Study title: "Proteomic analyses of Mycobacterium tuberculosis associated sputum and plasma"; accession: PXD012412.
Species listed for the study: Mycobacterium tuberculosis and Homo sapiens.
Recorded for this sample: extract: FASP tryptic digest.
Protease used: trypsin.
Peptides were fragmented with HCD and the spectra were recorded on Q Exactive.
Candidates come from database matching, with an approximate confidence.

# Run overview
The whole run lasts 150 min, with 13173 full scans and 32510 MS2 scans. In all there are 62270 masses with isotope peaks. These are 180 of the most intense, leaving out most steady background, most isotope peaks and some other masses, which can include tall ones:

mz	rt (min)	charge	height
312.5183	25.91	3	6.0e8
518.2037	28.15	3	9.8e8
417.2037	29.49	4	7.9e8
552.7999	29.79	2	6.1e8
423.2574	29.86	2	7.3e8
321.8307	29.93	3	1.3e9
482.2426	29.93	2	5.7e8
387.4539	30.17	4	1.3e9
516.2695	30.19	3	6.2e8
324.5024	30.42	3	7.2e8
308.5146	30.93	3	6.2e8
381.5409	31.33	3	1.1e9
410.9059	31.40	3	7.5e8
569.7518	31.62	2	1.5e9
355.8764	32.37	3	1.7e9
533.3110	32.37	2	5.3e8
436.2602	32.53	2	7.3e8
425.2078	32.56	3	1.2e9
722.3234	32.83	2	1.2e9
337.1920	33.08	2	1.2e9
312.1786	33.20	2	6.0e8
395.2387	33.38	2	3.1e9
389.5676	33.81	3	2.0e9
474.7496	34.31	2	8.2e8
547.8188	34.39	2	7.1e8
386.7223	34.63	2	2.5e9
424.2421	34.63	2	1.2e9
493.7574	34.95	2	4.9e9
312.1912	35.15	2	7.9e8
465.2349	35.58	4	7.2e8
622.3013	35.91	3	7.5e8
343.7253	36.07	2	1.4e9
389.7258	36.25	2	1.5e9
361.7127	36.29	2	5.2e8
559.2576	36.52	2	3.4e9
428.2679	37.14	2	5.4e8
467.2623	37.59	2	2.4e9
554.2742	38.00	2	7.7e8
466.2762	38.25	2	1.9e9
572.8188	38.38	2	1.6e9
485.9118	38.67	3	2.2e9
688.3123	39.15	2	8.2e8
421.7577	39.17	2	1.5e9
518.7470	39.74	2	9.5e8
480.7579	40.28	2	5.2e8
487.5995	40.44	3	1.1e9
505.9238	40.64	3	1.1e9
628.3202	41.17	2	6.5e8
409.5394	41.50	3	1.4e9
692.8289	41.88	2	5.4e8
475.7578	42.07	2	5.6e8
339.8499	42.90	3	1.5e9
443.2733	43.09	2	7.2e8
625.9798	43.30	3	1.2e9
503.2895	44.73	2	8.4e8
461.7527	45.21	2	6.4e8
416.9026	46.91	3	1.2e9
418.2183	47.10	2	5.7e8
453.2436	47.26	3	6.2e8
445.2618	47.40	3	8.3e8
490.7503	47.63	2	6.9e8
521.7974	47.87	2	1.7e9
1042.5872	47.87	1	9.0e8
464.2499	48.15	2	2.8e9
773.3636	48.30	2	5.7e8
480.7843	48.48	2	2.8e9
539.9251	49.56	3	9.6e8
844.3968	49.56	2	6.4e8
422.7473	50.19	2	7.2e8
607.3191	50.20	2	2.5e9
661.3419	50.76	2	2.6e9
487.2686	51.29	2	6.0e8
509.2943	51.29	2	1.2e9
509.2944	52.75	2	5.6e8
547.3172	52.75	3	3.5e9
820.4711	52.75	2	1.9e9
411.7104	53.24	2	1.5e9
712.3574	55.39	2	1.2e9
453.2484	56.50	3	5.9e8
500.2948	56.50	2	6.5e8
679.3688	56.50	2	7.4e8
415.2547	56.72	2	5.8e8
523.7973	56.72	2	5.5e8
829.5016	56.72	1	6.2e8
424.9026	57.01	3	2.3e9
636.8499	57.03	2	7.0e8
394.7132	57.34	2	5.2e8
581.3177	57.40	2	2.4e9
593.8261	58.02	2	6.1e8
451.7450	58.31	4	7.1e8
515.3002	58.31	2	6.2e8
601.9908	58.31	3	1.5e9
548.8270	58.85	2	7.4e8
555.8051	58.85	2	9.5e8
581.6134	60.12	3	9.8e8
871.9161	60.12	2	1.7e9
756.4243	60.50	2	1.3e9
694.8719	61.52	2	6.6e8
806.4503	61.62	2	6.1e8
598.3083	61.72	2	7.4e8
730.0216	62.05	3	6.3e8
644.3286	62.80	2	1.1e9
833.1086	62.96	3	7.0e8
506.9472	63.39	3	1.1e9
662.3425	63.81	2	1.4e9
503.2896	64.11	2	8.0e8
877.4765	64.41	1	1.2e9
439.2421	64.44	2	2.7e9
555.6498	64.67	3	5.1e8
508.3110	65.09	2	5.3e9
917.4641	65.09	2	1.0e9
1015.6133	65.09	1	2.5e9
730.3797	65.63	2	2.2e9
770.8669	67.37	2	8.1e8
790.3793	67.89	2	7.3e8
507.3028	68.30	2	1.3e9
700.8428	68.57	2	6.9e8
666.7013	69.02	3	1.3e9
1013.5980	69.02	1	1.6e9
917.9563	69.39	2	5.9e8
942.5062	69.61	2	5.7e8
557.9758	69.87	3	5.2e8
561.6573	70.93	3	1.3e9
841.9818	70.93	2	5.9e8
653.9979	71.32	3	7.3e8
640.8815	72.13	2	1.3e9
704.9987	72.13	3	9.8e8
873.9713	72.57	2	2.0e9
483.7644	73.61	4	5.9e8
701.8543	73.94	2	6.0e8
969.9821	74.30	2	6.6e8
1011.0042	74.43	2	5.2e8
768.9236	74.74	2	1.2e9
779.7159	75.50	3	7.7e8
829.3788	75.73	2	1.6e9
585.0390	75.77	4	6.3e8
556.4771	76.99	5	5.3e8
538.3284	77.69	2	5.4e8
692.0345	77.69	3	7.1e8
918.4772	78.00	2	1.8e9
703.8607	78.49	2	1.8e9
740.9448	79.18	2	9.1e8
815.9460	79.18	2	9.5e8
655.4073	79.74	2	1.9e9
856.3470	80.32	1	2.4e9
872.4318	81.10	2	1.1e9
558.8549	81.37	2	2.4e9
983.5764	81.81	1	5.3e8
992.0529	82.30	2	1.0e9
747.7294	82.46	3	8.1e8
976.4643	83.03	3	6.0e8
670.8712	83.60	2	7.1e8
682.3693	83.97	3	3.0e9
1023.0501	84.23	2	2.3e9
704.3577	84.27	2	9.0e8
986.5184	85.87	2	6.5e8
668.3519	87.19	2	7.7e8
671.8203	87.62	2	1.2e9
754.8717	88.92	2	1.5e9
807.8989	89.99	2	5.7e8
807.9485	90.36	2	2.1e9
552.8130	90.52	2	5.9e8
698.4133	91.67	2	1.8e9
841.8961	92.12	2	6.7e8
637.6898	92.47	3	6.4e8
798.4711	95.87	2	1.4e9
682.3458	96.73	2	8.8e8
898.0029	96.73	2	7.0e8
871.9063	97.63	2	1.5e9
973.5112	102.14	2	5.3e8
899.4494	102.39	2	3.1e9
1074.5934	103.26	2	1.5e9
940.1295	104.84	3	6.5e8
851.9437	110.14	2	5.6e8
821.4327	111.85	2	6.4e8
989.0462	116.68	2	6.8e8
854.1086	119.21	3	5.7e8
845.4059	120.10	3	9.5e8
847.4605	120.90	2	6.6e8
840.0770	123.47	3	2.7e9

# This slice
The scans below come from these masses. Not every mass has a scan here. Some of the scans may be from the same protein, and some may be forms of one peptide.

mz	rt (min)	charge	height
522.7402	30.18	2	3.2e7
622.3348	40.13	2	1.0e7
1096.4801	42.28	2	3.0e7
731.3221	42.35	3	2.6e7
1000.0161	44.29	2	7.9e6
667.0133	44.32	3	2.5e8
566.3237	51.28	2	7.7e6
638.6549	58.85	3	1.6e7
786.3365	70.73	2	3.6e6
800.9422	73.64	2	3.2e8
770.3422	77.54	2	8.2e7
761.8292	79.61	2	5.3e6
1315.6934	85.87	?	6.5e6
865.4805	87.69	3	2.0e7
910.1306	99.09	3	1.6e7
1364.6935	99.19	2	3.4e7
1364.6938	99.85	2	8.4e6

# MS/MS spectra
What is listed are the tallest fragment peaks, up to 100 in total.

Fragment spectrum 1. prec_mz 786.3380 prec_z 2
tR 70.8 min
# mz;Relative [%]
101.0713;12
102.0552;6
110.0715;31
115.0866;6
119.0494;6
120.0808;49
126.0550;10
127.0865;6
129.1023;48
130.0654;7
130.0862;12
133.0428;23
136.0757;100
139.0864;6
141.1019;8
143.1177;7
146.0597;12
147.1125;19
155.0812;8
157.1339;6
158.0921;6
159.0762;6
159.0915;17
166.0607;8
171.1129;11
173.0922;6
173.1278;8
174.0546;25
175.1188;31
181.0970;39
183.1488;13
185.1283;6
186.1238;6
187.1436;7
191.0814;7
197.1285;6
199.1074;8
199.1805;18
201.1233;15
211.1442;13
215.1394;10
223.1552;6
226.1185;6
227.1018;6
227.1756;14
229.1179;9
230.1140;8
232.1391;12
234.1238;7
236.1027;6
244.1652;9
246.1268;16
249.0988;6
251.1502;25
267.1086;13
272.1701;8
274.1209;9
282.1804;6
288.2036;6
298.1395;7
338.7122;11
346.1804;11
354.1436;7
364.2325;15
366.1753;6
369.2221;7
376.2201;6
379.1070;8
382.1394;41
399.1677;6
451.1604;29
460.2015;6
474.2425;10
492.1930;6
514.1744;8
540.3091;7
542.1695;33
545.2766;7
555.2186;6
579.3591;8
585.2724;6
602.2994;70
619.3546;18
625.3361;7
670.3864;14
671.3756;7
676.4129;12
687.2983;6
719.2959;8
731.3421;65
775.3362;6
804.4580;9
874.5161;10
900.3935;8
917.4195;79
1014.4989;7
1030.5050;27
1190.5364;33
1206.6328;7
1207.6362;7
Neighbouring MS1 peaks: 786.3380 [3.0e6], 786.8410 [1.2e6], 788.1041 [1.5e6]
First choice: YW[Dioxidation]C[Carbamidomethyl]LWEGAQNGR
ID confidence: 90%
From: Polymeric immunoglobulin receptor (PIGR, P01833)
What each peak is:
- 101.0713: imm. Q
- 102.0552: imm. E
- 133.0428: imm. C(cam)
- 136.0757: imm. Y
- 158.0921: y1-NH3
- 159.0915: imm. W
- 175.1188: y1
- 232.1391: y2
- 346.1804: y3
- 354.1436: a2
- 366.1753: y7++
- 382.1394: b2
- 460.2015: internal C[Carbamidomethyl]LW
- 474.2425: y4
- 492.1930: internal W[Dioxidation]C[Carbamidomethyl]L
- 514.1744: a3
- 542.1695: b3
- 545.2766: y5
- 585.2724: y6-NH3
- 602.2994: y6
- 731.3421: y7
- 900.3935: y8-NH3
- 917.4195: y8
- 1030.5050: y9
- 1190.5364: y10

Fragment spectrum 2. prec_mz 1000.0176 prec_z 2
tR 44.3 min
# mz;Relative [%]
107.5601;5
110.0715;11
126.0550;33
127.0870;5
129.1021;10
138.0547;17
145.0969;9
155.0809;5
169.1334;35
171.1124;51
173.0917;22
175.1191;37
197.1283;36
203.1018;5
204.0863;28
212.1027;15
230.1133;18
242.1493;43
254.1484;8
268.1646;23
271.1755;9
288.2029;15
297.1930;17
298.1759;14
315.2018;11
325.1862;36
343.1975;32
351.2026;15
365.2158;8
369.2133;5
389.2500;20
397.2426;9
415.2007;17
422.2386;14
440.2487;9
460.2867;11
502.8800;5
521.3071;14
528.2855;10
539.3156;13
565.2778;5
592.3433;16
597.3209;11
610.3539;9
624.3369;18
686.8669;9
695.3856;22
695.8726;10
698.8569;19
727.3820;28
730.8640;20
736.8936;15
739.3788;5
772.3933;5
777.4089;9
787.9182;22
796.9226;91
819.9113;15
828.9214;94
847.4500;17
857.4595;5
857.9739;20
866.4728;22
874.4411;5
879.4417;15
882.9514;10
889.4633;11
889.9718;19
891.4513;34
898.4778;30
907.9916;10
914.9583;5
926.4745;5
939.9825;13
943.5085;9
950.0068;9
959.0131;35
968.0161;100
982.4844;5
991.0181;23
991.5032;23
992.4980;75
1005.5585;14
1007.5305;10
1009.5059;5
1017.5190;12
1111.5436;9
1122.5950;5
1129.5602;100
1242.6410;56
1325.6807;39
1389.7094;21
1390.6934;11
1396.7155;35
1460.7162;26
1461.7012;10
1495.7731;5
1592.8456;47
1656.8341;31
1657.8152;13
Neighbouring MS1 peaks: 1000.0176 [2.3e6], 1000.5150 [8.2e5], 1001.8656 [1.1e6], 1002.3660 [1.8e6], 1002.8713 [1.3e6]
First choice: LGATPVAM[Oxidation]LHTNN[HexNAc]ATLR
ID confidence: 80%
Lower-ranked matches: LGATPVAM[Oxidation]LHTN[HexNAc]NATLR (10%)
The site of the modification is ambiguous.
From: BPI fold-containing family B member 2 (BPIFB2, Q8N4F0)
What each peak is, taking the likeliest candidate:
- 110.0715: imm. H
- 145.0969: internal AT-CO
- 155.0809: internal AT-H2O
- 169.1334: internal PV-CO
- 171.1124: b2
- 173.0917: internal AT
- 175.1191: y1
- 197.1283: internal PV
- 212.1027: internal GAT-H2O
- 230.1133: internal GAT
- 242.1493: b3
- 268.1646: internal PVA
- 271.1755: y2-NH3
- 288.2029: y2
- 298.1759: internal TPV
- 315.2018: a4
- 325.1862: b4-H2O
- 343.1975: b4
- 369.2133: internal ATPV
- 389.2500: y3
- 415.2007: internal PVAM[Oxidation]
- 422.2386: b5-H2O
- 440.2487: b5
- 460.2867: y4
- 521.3071: b6-H2O
- 528.2855: internal PVAM[Oxidation]L
- 539.3156: b6
- 565.2778: y8++
- 592.3433: b7-H2O
- 610.3539: b7
- 698.8569: y11-CH4SO++
- 730.8640: y11++
- 739.3788: b8-H2O
- 777.4089: y5
- 796.9226: y13-CH4SO++
- 819.9113: y13-H2O++
- 828.9214: y13++
- 847.4500: y14-CH4SO++
- 879.4417: y14++
- 891.4513: y6
- 914.9583: y15++
- 968.0161: prec-CH4SO++
- 991.0181: prec-H2O++
- 991.5032: prec-NH3++
- 992.4980: y7
- 1007.5305: b10
- 1111.5436: y8-H2O
- 1129.5602: y8
- 1242.6410: y9
- 1325.6807: y10-CH4SO
- 1396.7155: y11-CH4SO
- 1460.7162: y11
- 1592.8456: y13-CH4SO
- 1656.8341: y13

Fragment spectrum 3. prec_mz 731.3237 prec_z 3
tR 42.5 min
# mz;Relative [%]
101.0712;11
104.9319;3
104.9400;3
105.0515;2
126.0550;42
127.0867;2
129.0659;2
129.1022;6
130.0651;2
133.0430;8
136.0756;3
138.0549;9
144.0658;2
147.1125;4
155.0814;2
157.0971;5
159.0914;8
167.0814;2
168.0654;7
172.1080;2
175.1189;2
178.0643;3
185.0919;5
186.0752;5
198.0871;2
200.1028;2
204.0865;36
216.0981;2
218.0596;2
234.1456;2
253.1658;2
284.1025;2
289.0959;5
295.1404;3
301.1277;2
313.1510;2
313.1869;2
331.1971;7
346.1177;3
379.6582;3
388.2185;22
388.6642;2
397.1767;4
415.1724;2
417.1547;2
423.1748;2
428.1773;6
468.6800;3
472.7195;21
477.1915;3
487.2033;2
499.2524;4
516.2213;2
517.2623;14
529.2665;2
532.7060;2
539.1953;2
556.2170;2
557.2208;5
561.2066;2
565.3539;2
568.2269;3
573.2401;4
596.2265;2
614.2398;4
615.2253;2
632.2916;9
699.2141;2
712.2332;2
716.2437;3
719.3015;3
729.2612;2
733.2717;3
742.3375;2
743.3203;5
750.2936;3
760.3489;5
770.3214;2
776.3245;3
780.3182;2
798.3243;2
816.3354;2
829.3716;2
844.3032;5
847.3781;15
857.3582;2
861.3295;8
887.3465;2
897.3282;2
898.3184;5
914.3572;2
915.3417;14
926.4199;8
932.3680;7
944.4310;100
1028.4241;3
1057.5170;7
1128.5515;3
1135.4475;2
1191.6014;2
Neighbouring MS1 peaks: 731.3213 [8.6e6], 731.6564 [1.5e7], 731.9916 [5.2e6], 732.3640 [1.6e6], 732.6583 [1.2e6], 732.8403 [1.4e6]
First choice: unknown

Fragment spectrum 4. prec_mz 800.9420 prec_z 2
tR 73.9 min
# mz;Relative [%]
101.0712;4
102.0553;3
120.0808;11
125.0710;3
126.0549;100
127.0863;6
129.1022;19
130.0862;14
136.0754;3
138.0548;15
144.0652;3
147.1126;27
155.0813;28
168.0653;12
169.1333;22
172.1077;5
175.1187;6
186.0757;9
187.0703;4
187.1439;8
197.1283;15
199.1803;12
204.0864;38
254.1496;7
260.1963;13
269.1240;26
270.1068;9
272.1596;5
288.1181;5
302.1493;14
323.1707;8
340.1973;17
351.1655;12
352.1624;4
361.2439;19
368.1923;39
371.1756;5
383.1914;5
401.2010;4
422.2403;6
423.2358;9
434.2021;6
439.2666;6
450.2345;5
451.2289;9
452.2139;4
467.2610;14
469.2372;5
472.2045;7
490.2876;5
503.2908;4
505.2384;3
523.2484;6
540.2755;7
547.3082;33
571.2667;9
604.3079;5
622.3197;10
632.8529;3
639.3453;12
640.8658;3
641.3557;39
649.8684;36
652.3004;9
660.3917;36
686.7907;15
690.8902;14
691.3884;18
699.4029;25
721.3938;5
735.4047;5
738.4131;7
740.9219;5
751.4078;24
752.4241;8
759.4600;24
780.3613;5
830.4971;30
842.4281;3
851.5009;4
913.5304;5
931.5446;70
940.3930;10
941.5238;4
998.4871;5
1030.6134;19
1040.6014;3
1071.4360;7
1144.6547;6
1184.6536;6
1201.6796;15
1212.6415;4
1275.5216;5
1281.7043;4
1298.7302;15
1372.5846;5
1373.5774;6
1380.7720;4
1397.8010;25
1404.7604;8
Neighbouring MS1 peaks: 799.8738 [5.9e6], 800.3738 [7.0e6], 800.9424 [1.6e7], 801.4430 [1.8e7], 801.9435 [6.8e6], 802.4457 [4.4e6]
First choice: unknown

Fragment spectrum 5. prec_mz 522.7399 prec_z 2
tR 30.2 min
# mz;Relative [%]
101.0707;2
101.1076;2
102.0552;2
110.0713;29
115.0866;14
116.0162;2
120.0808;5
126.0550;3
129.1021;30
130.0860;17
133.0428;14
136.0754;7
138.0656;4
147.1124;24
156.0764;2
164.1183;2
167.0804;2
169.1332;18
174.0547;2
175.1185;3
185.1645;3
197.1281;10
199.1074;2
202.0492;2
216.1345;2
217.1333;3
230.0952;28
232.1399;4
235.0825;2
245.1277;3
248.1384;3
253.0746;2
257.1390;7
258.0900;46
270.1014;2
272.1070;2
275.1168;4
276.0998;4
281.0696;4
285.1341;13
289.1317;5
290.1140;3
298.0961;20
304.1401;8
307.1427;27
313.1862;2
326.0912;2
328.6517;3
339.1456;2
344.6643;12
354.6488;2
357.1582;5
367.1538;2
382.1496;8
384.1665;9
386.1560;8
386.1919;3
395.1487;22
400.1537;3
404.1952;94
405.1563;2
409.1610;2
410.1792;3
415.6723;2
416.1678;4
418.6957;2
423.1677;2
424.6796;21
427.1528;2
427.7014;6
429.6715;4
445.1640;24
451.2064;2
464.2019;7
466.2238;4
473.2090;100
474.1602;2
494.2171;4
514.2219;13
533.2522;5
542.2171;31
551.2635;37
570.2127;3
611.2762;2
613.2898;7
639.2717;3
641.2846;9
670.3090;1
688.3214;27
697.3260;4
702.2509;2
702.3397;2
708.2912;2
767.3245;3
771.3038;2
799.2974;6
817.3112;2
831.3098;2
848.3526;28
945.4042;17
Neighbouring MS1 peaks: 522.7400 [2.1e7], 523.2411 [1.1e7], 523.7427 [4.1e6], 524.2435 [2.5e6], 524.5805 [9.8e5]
First choice: VPC[Carbamidomethyl]HFPC[Carbamidomethyl]K
ID confidence: 99%
From: Polymeric immunoglobulin receptor (PIGR, P01833)
What each peak is:
- 101.1076: imm. K
- 110.0713: imm. H
- 120.0808: imm. F
- 129.1021: y1-H2O
- 130.0860: y1-NH3
- 133.0428: imm. C(cam)
- 147.1124: y1
- 169.1332: a2
- 197.1281: b2
- 217.1333: internal FP-CO
- 230.0952: internal PC[Carbamidomethyl]-CO
- 245.1277: internal FP
- 257.1390: internal HF-CO
- 258.0900: internal PC[Carbamidomethyl]
- 270.1014: internal C[Carbamidomethyl]H-CO
- 285.1341: internal HF
- 289.1317: y2-H2O
- 290.1140: y2-NH3
- 298.0961: internal C[Carbamidomethyl]H
- 307.1427: y2
- 339.1456: b3-H2O
- 344.6643: y5++
- 357.1582: b3
- 395.1487: internal PC[Carbamidomethyl]H
- 404.1952: y3
- 405.1563: internal FPC[Carbamidomethyl]
- 416.1678: y6-NH3++
- 424.6796: y6++
- 445.1640: internal C[Carbamidomethyl]HF
- 466.2238: a4
- 473.2090: y7++
- 494.2171: b4
- 514.2219: prec-NH3++
- 533.2522: y4-H2O
- 542.2171: internal PC[Carbamidomethyl]HF
- 551.2635: y4
- 613.2898: a5
- 639.2717: internal PC[Carbamidomethyl]HFP
- 641.2846: b5
- 688.3214: y5
- 799.2974: internal PC[Carbamidomethyl]HFPC[Carbamidomethyl]
- 848.3526: y6
- 945.4042: y7

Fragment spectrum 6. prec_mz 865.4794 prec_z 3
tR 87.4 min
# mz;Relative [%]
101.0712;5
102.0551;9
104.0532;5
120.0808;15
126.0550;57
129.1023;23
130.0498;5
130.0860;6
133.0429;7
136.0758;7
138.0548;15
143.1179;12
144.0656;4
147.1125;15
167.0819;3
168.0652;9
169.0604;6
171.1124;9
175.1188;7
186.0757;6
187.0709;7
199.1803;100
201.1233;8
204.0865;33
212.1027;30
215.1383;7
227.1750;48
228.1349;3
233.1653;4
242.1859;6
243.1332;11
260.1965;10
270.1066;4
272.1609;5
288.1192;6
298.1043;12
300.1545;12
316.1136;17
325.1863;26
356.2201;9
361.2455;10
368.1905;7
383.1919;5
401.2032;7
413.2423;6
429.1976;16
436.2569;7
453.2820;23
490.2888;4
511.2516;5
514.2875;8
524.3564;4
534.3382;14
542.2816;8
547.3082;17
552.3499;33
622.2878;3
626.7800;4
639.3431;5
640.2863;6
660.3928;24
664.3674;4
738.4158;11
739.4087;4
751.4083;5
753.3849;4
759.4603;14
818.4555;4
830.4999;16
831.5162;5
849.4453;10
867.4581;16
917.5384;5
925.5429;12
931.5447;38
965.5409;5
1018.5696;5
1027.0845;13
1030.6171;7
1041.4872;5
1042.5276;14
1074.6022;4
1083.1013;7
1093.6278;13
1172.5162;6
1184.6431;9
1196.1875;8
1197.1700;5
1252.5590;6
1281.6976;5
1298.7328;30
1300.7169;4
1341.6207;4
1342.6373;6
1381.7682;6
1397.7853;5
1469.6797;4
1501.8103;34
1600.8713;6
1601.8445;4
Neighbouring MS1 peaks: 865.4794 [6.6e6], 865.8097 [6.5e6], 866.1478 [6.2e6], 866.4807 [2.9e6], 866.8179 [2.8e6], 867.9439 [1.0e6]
First choice: IIEGEPNLKVPGN[HexNAc]VTAVLGETLK
ID confidence: 85%
From: Polymeric immunoglobulin receptor (PIGR, P01833)
What each peak is:
- 102.0551: imm. E
- 129.1023: y1-H2O
- 130.0860: y1-NH3
- 147.1125: y1
- 199.1803: a2
- 227.1750: b2
- 242.1859: y2-H2O
- 260.1965: y2
- 270.1066: internal GET-H2O
- 272.1609: internal VTA
- 288.1192: internal GET
- 298.1043: internal EGE-H2O
- 300.1545: internal IEG
- 316.1136: internal EGE
- 325.1863: internal PNL
- 356.2201: b3
- 361.2455: y3
- 401.2032: internal LGET
- 413.2423: b4
- 429.1976: internal IEGE
- 453.2820: internal PNLK
- 490.2888: y4
- 514.2875: a5
- 542.2816: b5
- 547.3082: y5
- 552.3499: internal PNLKV
- 639.3431: b6
- 660.3928: y6
- 751.4083: y13++
- 753.3849: b7
- 759.4603: y7
- 830.4999: y8
- 849.4453: b8-NH3
- 931.5447: y9
- 1018.5696: y18-NH3++
- 1027.0845: y18++
- 1030.6171: y10
- 1083.1013: y19-NH3++
- 1093.6278: b10
- 1184.6431: y21++
- 1501.8103: y13
- 1600.8713: y14

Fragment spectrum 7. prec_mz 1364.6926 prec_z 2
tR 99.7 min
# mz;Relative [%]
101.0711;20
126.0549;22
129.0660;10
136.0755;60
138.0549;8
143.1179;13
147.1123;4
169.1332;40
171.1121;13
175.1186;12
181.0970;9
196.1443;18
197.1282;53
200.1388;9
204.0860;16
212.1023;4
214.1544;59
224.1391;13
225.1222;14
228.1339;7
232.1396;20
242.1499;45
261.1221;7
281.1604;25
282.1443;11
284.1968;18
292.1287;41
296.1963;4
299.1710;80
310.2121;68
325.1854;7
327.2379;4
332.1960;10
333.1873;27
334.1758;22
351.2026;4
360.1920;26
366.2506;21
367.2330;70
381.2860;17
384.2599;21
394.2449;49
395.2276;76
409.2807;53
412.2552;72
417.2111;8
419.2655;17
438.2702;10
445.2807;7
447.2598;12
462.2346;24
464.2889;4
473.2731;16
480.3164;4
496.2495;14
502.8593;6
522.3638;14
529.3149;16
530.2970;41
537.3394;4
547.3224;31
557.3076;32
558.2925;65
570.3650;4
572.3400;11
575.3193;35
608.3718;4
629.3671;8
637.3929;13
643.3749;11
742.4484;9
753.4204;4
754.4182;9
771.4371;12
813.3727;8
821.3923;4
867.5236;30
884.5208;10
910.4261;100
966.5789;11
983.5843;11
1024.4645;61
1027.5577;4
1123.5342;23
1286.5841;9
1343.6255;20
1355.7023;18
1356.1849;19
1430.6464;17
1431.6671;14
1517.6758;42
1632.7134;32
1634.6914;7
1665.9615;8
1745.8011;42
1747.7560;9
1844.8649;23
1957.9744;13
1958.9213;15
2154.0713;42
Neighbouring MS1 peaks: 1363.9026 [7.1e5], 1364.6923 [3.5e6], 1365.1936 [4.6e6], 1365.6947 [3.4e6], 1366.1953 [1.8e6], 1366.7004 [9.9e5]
First choice: QIGLYPVLVIDSSGYVNPN[HexNAc]YTGR
ID confidence: 90%
From: Polymeric immunoglobulin receptor (PIGR, P01833)
What each peak is:
- 101.0711: a1
- 136.0755: imm. Y
- 143.1179: internal IG-CO
- 169.1332: internal PV-CO
- 171.1121: internal IG
- 175.1186: y1
- 197.1282: internal PV
- 212.1023: internal NP
- 214.1544: a2
- 224.1391: b2-H2O
- 225.1222: b2-NH3
- 232.1396: y2
- 242.1499: b2
- 261.1221: internal YP
- 281.1604: b3-H2O
- 282.1443: b3-NH3
- 284.1968: internal IGL
- 299.1710: b3
- 310.2121: internal PVL
- 333.1873: y3
- 334.1758: internal GLY
- 360.1920: internal YPV
- 384.2599: a4
- 394.2449: b4-H2O
- 395.2276: b4-NH3
- 409.2807: internal PVLV
- 412.2552: b4
- 447.2598: internal IGLY
- 473.2731: internal LYPV
- 496.2495: y4
- 522.3638: internal PVLVI
- 547.3224: a5
- 557.3076: b5-H2O
- 558.2925: b5-NH3
- 575.3193: b5
- 637.3929: internal PVLVID
- 753.4204: b7-H2O
- 754.4182: b7-NH3
- 771.4371: b7
- 813.3727: y5
- 884.5208: b8
- 910.4261: y6
- 983.5843: b9
- 1024.4645: y7
- 1123.5342: y8
- 1286.5841: y9
- 1343.6255: y10
- 1355.7023: prec-H2O++
- 1356.1849: prec-NH3++
- 1430.6464: y11
- 1517.6758: y12
- 1632.7134: y13
- 1745.8011: y14
- 1844.8649: y15
- 2154.0713: y18

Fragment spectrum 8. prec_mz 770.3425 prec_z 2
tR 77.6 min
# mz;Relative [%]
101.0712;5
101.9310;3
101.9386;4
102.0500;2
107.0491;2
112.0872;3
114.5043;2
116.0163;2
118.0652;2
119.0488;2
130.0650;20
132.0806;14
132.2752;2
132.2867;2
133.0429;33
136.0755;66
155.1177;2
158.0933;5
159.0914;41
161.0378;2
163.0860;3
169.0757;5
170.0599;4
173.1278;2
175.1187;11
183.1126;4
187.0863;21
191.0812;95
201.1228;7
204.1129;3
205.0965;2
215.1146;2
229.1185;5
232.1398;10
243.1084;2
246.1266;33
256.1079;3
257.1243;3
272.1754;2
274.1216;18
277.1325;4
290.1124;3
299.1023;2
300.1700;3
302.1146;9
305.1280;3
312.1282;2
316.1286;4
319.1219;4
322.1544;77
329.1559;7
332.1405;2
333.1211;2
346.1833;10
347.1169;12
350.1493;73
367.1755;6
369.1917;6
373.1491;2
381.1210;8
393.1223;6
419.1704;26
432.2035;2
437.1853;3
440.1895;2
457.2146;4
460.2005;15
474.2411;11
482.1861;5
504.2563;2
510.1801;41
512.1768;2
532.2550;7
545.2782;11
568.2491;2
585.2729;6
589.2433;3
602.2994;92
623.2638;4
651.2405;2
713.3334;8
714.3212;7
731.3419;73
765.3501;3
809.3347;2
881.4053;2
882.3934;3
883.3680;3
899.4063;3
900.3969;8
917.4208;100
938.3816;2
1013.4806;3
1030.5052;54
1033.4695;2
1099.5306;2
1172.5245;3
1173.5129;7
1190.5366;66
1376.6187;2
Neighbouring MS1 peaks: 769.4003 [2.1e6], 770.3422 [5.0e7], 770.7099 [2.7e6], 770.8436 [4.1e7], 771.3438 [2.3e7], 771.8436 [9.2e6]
Relative to scan 1, this peptide measures about 31.99 Da lighter. Shared peaks include scan 1's y3, y4, y5, y6, y7, y8, y9 and y10. Moved by the same mass: that scan's b2 to 350.1493, b3 to 510.1801.
First choice: YWC[Carbamidomethyl]LWEGAQNGR
ID confidence: 99%
From: Polymeric immunoglobulin receptor (PIGR, P01833)
What each peak is:
- 101.0712: imm. Q
- 112.0872: imm. R-NH3
- 133.0429: imm. C(cam)
- 136.0755: imm. Y
- 158.0933: y1-NH3
- 159.0914: imm. W
- 175.1187: y1
- 215.1146: y2-NH3
- 232.1398: y2
- 243.1084: internal QN
- 246.1266: internal C[Carbamidomethyl]L-CO
- 257.1243: internal GAQ
- 272.1754: internal LW-CO
- 274.1216: internal C[Carbamidomethyl]L
- 300.1700: internal LW
- 316.1286: internal WE
- 319.1219: internal WC[Carbamidomethyl]-CO
- 322.1544: a2
- 329.1559: y3-NH3
- 332.1405: b2-H2O
- 346.1833: y3
- 347.1169: internal WC[Carbamidomethyl]
- 350.1493: b2
- 373.1491: internal WEG
- 457.2146: y4-NH3
- 460.2005: internal WC[Carbamidomethyl]L
- 474.2411: y4
- 482.1861: a3
- 510.1801: b3
- 545.2782: y5
- 585.2729: y6-NH3
- 589.2433: internal C[Carbamidomethyl]LWE
- 602.2994: y6
- 623.2638: b4
- 713.3334: y7-H2O
- 714.3212: y7-NH3
- 731.3419: y7
- 899.4063: y8-H2O
- 900.3969: y8-NH3
- 917.4208: y8
- 938.3816: b6
- 1013.4806: y9-NH3
- 1030.5052: y9
- 1172.5245: y10-H2O
- 1173.5129: y10-NH3
- 1190.5366: y10
- 1376.6187: y11

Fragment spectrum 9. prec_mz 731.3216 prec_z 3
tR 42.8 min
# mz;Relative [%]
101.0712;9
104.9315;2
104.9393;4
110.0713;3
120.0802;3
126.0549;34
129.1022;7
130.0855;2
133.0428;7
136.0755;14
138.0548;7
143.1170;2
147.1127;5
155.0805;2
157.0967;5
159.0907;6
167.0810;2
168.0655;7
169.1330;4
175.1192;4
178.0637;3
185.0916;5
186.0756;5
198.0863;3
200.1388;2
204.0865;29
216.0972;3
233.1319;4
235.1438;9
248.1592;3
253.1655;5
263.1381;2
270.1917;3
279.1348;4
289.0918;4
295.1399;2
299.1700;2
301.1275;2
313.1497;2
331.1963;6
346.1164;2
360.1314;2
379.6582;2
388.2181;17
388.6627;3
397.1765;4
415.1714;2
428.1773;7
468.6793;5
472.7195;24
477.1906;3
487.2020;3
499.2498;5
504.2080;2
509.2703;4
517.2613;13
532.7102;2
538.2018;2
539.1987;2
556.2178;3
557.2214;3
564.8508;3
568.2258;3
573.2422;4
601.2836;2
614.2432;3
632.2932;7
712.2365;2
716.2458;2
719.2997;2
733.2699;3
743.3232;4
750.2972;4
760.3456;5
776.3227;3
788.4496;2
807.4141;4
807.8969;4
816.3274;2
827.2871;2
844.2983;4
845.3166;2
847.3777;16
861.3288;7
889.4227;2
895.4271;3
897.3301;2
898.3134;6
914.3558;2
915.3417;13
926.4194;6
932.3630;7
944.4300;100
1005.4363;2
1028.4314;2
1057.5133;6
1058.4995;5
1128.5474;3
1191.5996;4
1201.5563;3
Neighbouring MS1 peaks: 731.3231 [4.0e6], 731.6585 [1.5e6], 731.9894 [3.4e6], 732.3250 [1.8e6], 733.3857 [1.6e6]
First choice: WN[HexNAc]NTGC[Carbamidomethyl]QALPSQDEGPSK
ID confidence: 25%
Lower-ranked matches: WNNT[HexNAc]GC[Carbamidomethyl]QALPSQDEGPSK (20%); WNN[HexNAc]TGC[Carbamidomethyl]QALPSQDEGPSK (10%)
The site of the modification is ambiguous.
From: Polymeric immunoglobulin receptor (PIGR, P01833), if the peptide is right
What each peak is, taking the likeliest candidate:
- 101.0712: imm. Q
- 129.1022: y1-H2O
- 130.0855: y1-NH3
- 133.0428: imm. C(cam)
- 147.1127: y1
- 157.0967: y3-H2O++
- 159.0907: imm. W
- 295.1399: internal PSQ-H2O
- 313.1497: internal PSQ
- 331.1963: y3
- 346.1164: internal GC[Carbamidomethyl]Q
- 360.1314: internal C[Carbamidomethyl]QA
- 388.2181: y4
- 428.1773: internal PSQD
- 472.7195: y9++
- 499.2498: y5-H2O
- 504.2080: b2
- 517.2613: y5
- 557.2214: internal PSQDE
- 614.2432: internal PSQDEG
- 632.2932: y6
- 719.2997: b4
- 743.3232: y7-NH3
- 760.3456: y7
- 776.3227: b5
- 847.3777: y8
- 926.4194: y9-H2O
- 944.4300: y9
- 1057.5133: y10
- 1128.5474: y11

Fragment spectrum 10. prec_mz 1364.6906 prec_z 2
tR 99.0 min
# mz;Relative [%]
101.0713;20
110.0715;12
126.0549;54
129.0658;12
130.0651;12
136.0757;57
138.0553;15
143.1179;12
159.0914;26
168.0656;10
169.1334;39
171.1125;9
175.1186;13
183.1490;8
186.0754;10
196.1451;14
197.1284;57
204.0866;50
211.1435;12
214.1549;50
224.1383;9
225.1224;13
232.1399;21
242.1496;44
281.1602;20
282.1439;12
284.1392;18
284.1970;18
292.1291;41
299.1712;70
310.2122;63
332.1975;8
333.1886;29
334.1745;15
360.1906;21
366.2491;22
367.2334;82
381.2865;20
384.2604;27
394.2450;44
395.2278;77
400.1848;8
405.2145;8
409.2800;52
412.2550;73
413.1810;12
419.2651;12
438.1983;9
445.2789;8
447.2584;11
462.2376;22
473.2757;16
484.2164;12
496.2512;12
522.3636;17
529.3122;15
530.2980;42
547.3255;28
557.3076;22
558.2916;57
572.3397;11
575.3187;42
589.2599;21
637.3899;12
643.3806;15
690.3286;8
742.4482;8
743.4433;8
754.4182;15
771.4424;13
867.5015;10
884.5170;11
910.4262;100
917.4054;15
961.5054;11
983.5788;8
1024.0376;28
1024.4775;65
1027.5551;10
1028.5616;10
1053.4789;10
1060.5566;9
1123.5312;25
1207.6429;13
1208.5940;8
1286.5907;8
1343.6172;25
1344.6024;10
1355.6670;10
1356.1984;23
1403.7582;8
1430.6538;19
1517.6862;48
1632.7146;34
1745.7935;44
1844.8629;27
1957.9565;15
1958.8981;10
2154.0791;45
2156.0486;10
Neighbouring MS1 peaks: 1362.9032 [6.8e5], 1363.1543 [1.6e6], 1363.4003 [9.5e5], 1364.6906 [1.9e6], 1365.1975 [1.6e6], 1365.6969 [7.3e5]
Same precursor as scan 7. The peaks in common include that scan's y9, y10, y11, y12, y13, y14, y15 and y18.
First choice: QIGLYPVLVIDSSGYVNPN[HexNAc]YTGR
ID confidence: 85%
From: Polymeric immunoglobulin receptor (PIGR, P01833)
What each peak is:
- 101.0713: a1
- 136.0757: imm. Y
- 143.1179: internal IG-CO
- 169.1334: internal PV-CO
- 171.1125: internal IG
- 175.1186: y1
- 197.1284: internal PV
- 214.1549: a2
- 224.1383: b2-H2O
- 225.1224: b2-NH3
- 232.1399: y2
- 242.1496: b2
- 281.1602: b3-H2O
- 282.1439: b3-NH3
- 284.1970: internal IGL
- 299.1712: b3
- 310.2122: internal PVL
- 333.1886: y3
- 334.1745: internal GLY
- 360.1906: internal YPV
- 384.2604: a4
- 394.2450: b4-H2O
- 395.2278: b4-NH3
- 409.2800: internal PVLV
- 412.2550: b4
- 447.2584: internal IGLY
- 473.2757: internal LYPV
- 496.2512: y4
- 522.3636: internal PVLVI
- 547.3255: a5
- 557.3076: b5-H2O
- 558.2916: b5-NH3
- 575.3187: b5
- 637.3899: internal PVLVID
- 743.4433: a7
- 754.4182: b7-NH3
- 771.4424: b7
- 867.5015: b8-NH3
- 884.5170: b8
- 910.4262: y6
- 1024.4775: y7
- 1123.5312: y8
- 1286.5907: y9
- 1343.6172: y10
- 1430.6538: y11
- 1517.6862: y12
- 1632.7146: y13
- 1745.7935: y14
- 1844.8629: y15
- 1957.9565: y16
- 2154.0791: y18

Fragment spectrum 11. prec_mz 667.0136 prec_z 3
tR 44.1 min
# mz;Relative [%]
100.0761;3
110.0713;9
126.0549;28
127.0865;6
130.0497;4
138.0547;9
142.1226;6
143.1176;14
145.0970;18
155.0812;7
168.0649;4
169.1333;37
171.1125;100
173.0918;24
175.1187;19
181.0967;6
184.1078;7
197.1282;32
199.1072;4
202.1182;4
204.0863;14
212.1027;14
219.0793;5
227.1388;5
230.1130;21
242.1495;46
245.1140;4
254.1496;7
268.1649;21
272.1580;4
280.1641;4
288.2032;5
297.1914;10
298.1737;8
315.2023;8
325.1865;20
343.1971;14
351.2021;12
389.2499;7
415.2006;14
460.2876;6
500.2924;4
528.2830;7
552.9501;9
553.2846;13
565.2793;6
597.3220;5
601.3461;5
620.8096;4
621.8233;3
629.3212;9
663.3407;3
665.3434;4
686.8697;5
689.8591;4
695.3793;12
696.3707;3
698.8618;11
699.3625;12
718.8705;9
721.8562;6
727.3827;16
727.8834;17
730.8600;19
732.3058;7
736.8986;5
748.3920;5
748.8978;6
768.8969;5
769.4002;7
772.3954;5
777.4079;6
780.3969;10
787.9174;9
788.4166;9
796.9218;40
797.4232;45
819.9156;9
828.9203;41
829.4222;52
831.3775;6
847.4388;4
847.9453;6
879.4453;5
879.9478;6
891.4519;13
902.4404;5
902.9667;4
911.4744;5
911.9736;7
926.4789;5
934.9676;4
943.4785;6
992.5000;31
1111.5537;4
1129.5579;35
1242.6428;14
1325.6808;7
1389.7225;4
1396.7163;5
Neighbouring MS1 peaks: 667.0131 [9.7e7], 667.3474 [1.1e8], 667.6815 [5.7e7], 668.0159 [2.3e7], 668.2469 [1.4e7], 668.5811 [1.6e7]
First choice: LGATPVAM[Oxidation]LHTNN[HexNAc]ATLR
ID confidence: 85%
From: BPI fold-containing family B member 2 (BPIFB2, Q8N4F0)
What each peak is:
- 110.0713: imm. H
- 143.1176: a2
- 171.1125: b2
- 175.1187: y1
- 212.1027: internal GAT-H2O
- 230.1130: internal GAT
- 242.1495: b3
- 268.1649: internal PVA
- 280.1641: internal TPV-H2O
- 288.2032: y2
- 298.1737: internal TPV
- 315.2023: a4
- 325.1865: b4-H2O
- 343.1971: b4
- 389.2499: y3
- 415.2006: internal PVAM[Oxidation]
- 460.2876: y4
- 528.2830: internal PVAM[Oxidation]L
- 565.2793: y8++
- 621.8233: y9++
- 629.3212: y16+++
- 665.3434: internal PVAM[Oxidation]LH
- 698.8618: y11-CH4SO++
- 699.3625: y11-CH4SO++ iso1
- 721.8562: y11-H2O++
- 730.8600: y11++
- 748.3920: y12-CH4SO++
- 748.8978: y12-CH4SO++ iso1
- 777.4079: y5
- 780.3969: y12++
- 796.9218: y13-CH4SO++
- 797.4232: y13-CH4SO++ iso1
- 819.9156: y13-H2O++
- 828.9203: y13++
- 829.4222: y13++ iso1
- 879.4453: y14++
- 879.9478: y14++ iso1
- 891.4519: y6
- 911.4744: y16-CH4SO++
- 911.9736: y16-CH4SO++ iso1
- 934.9676: y16-NH3++
- 943.4785: y16++
- 992.5000: y7
- 1111.5537: y8-H2O
- 1129.5579: y8
- 1242.6428: y9
- 1325.6808: y10-CH4SO
- 1396.7163: y11-CH4SO

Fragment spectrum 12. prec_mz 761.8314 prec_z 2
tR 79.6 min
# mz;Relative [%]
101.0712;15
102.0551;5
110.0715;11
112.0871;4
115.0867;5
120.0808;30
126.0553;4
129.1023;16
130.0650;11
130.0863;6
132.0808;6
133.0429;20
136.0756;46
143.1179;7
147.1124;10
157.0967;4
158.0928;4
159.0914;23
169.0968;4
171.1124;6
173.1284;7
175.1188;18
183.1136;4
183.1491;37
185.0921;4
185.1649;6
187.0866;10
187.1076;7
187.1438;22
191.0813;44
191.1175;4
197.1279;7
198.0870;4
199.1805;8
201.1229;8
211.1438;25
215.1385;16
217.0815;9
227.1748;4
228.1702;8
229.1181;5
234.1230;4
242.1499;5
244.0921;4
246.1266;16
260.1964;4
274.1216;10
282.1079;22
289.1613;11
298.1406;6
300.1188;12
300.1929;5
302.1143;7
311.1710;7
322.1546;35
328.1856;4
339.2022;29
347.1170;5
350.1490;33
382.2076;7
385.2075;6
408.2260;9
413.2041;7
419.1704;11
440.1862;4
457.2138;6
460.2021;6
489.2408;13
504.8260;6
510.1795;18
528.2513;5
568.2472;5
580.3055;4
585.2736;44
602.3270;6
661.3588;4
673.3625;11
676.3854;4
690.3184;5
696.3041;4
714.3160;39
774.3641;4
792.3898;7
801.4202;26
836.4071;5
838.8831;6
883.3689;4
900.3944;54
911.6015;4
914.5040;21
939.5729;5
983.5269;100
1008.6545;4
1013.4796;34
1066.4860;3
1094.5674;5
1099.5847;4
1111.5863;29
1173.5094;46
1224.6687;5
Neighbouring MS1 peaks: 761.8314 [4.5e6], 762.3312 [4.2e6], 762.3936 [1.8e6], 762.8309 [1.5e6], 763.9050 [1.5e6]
First choice: YWC[Carbamidomethyl]LWEGAQN[Ammonia-loss]GR
ID confidence: 40%
Lower-ranked matches: YWC[Carbamidomethyl]LWEGAQ[Ammonia-loss]NGR (30%)
The site of the modification is ambiguous.
From: Polymeric immunoglobulin receptor (PIGR, P01833), if the peptide is right
What each peak is, taking the likeliest candidate:
- 101.0712: imm. Q
- 102.0551: imm. E
- 112.0871: imm. R-NH3
- 133.0429: imm. C(cam)
- 136.0756: imm. Y
- 158.0928: y1-NH3
- 159.0914: imm. W
- 175.1188: y1
- 322.1546: a2
- 350.1490: b2
- 440.1862: y4-NH3
- 457.2138: y4
- 460.2021: internal WC[Carbamidomethyl]L
- 510.1795: b3
- 528.2513: y5
- 568.2472: y6-NH3
- 585.2736: y6
- 696.3041: y7-H2O
- 714.3160: y7
- 883.3689: y8-NH3
- 900.3944: y8
- 1013.4796: y9
- 1173.5094: y10

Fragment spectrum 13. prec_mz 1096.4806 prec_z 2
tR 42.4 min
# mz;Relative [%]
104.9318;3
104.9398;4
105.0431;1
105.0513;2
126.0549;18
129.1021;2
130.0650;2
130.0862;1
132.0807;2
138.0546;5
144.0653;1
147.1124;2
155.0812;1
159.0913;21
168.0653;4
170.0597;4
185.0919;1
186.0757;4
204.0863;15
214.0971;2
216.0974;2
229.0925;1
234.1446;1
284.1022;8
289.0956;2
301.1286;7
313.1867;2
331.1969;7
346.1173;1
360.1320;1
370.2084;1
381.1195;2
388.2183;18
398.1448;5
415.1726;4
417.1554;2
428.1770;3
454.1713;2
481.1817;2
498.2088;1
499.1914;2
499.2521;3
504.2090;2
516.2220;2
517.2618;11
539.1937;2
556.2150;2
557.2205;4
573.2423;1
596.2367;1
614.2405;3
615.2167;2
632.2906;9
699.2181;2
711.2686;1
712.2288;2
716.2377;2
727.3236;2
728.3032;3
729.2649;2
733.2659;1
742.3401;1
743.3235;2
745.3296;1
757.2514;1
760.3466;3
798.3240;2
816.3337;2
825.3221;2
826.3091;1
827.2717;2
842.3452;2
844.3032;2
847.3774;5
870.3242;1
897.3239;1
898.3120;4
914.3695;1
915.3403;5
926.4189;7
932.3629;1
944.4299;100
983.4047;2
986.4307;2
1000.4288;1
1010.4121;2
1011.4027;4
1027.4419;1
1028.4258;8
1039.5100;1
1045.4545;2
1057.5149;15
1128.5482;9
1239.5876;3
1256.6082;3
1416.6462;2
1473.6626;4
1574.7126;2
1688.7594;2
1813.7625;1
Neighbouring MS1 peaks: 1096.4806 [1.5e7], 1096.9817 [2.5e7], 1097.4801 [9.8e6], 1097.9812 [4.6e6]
First choice: no confident match

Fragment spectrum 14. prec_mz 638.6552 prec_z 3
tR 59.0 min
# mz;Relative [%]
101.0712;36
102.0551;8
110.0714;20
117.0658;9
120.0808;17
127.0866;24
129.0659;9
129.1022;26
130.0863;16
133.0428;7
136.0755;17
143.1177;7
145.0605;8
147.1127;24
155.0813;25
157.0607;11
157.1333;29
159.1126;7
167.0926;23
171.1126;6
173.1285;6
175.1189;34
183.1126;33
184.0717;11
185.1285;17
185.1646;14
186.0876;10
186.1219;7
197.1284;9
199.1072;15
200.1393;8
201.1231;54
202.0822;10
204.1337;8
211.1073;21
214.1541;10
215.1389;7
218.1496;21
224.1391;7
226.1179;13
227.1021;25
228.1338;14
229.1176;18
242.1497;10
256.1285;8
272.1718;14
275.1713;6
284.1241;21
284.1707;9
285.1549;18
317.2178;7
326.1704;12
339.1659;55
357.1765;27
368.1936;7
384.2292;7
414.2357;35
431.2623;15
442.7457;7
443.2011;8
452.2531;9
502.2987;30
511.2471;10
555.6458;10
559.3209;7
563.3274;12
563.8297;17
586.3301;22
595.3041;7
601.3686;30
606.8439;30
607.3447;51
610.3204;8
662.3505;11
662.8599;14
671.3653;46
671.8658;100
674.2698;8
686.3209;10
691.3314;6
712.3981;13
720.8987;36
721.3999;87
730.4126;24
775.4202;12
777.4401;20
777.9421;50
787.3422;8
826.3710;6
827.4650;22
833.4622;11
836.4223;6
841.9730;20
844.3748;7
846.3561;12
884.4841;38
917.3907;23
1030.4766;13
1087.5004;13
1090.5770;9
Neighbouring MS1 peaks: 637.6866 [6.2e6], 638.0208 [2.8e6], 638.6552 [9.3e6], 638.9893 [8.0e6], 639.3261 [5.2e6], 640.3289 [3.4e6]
First choice: GSVTFH[Carbamidomethyl]C[Carbamidomethyl]ALGPEVANVAK
ID confidence: 55%
Lower-ranked matches: [Carbamidomethyl]-GSVTFHC[Carbamidomethyl]ALGPEVANVAK (15%)
The site of the modification is ambiguous.
From: Polymeric immunoglobulin receptor (PIGR, P01833), if the peptide is right
What each peak is, taking the likeliest candidate:
- 102.0551: imm. E
- 110.0714: imm. H
- 117.0658: a2
- 120.0808: imm. F
- 129.1022: y1-H2O
- 130.0863: y1-NH3
- 133.0428: imm. C(cam)
- 145.0605: b2
- 147.1127: y1
- 159.1126: y3++
- 200.1393: y2-H2O
- 201.1231: y2-NH3
- 218.1496: y2
- 226.1179: b3-H2O
- 242.1497: internal ALG
- 284.1241: internal GPE
- 285.1549: internal VAN
- 317.2178: y3
- 326.1704: internal PEV
- 414.2357: y8++
- 431.2623: y4
- 442.7457: y9++
- 443.2011: internal TFH[Carbamidomethyl]
- 502.2987: y5
- 511.2471: internal PEVAN
- 601.3686: y6
- 610.3204: internal PEVANV
- 686.3209: b6
- 712.3981: y7-H2O
- 730.4126: y7
- 827.4650: y8
- 846.3561: b7
- 884.4841: y9
- 917.3907: b8
- 1030.4766: b9
- 1087.5004: b10

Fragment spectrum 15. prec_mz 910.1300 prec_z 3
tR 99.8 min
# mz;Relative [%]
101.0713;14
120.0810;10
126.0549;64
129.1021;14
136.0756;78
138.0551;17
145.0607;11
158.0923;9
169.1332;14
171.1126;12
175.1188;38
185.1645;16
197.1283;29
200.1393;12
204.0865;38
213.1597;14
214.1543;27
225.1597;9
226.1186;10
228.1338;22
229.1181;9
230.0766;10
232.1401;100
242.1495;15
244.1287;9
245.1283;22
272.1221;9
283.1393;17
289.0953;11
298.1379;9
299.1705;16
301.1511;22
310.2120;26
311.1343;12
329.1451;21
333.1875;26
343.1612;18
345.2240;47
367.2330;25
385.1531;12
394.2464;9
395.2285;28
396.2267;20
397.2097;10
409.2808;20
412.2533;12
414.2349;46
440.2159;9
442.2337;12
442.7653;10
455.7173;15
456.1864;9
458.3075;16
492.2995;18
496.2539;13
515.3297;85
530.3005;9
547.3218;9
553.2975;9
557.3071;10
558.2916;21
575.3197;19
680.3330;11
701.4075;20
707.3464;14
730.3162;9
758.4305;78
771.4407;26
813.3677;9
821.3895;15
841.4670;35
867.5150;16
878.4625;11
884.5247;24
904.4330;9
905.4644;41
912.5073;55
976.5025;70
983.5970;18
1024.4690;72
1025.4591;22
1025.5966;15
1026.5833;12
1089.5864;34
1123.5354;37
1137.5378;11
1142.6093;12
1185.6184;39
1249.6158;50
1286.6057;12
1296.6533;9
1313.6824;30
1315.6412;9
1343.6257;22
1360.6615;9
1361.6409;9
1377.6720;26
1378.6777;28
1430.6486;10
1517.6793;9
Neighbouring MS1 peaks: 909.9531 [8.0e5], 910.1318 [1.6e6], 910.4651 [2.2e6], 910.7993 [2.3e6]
Same neutral mass as scan 10, in a different charge state. A modification may sit on another residue here, which would move the fragments between the two sites. Recurring here: scan 10's y3, y4, y7, y8, y9, y10, y11 and y12.
First choice: QIGLYPVLVIDSSGYVN[HexNAc]PNYTGR
ID confidence: 55%
Lower-ranked matches: QIGLYPVLVIDSSGYVNPN[HexNAc]YTGR (35%)
The site of the modification is ambiguous.
From: Polymeric immunoglobulin receptor (PIGR, P01833)
What each peak is, taking the likeliest candidate:
- 101.0713: a1
- 136.0756: imm. Y
- 158.0923: y1-NH3
- 175.1188: y1
- 214.1543: a2
- 232.1401: y2
- 242.1495: b2
- 299.1705: b3
- 310.2120: internal PVL
- 333.1875: y3
- 394.2464: b4-H2O
- 395.2285: b4-NH3
- 409.2808: internal PVLV
- 412.2533: b4
- 496.2539: y4
- 547.3218: a5
- 557.3071: b5-H2O
- 558.2916: b5-NH3
- 575.3197: b5
- 707.3464: y6
- 771.4407: b7
- 884.5247: b8
- 983.5970: b9
- 1024.4690: y7
- 1123.5354: y8
- 1286.6057: y9
- 1343.6257: y10
- 1430.6486: y11
- 1517.6793: y12

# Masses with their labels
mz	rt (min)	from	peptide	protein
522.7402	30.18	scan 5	VPC[Carbamidomethyl]HFPC[Carbamidomethyl]K	PIGR
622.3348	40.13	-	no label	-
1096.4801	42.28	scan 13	no label	-
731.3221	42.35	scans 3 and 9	WN[HexNAc]NTGC[Carbamidomethyl]QALPSQDEGPSK (only a guess)	PIGR, if the peptide is right
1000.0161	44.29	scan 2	LGATPVAM[Oxidation]LHTNN[HexNAc]ATLR (site uncertain)	BPIFB2
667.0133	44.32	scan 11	LGATPVAM[Oxidation]LHTNN[HexNAc]ATLR	BPIFB2
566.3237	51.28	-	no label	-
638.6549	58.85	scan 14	GSVTFH[Carbamidomethyl]C[Carbamidomethyl]ALGPEVANVAK (uncertain)	PIGR, if the peptide is right
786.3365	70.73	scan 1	YW[Dioxidation]C[Carbamidomethyl]LWEGAQNGR	PIGR
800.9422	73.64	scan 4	no label	-
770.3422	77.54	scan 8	YWC[Carbamidomethyl]LWEGAQNGR	PIGR
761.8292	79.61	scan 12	YWC[Carbamidomethyl]LWEGAQN[Ammonia-loss]GR (only a guess)	PIGR, if the peptide is right
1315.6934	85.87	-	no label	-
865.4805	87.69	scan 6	IIEGEPNLKVPGN[HexNAc]VTAVLGETLK	PIGR
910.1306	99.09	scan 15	QIGLYPVLVIDSSGYVN[HexNAc]PNYTGR (site uncertain)	PIGR
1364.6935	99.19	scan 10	QIGLYPVLVIDSSGYVNPN[HexNAc]YTGR	PIGR
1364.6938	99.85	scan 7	QIGLYPVLVIDSSGYVNPN[HexNAc]YTGR	PIGR

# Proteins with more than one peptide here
- Scans 1, 5, 6, 7, 8, 10 and 15: 4 peptides of Polymeric immunoglobulin receptor (PIGR, P01833). These scans cover residues 168-190, 383-394 and 457-487 of its 764 residues. Scans 9, 12 and 14 may belong here too.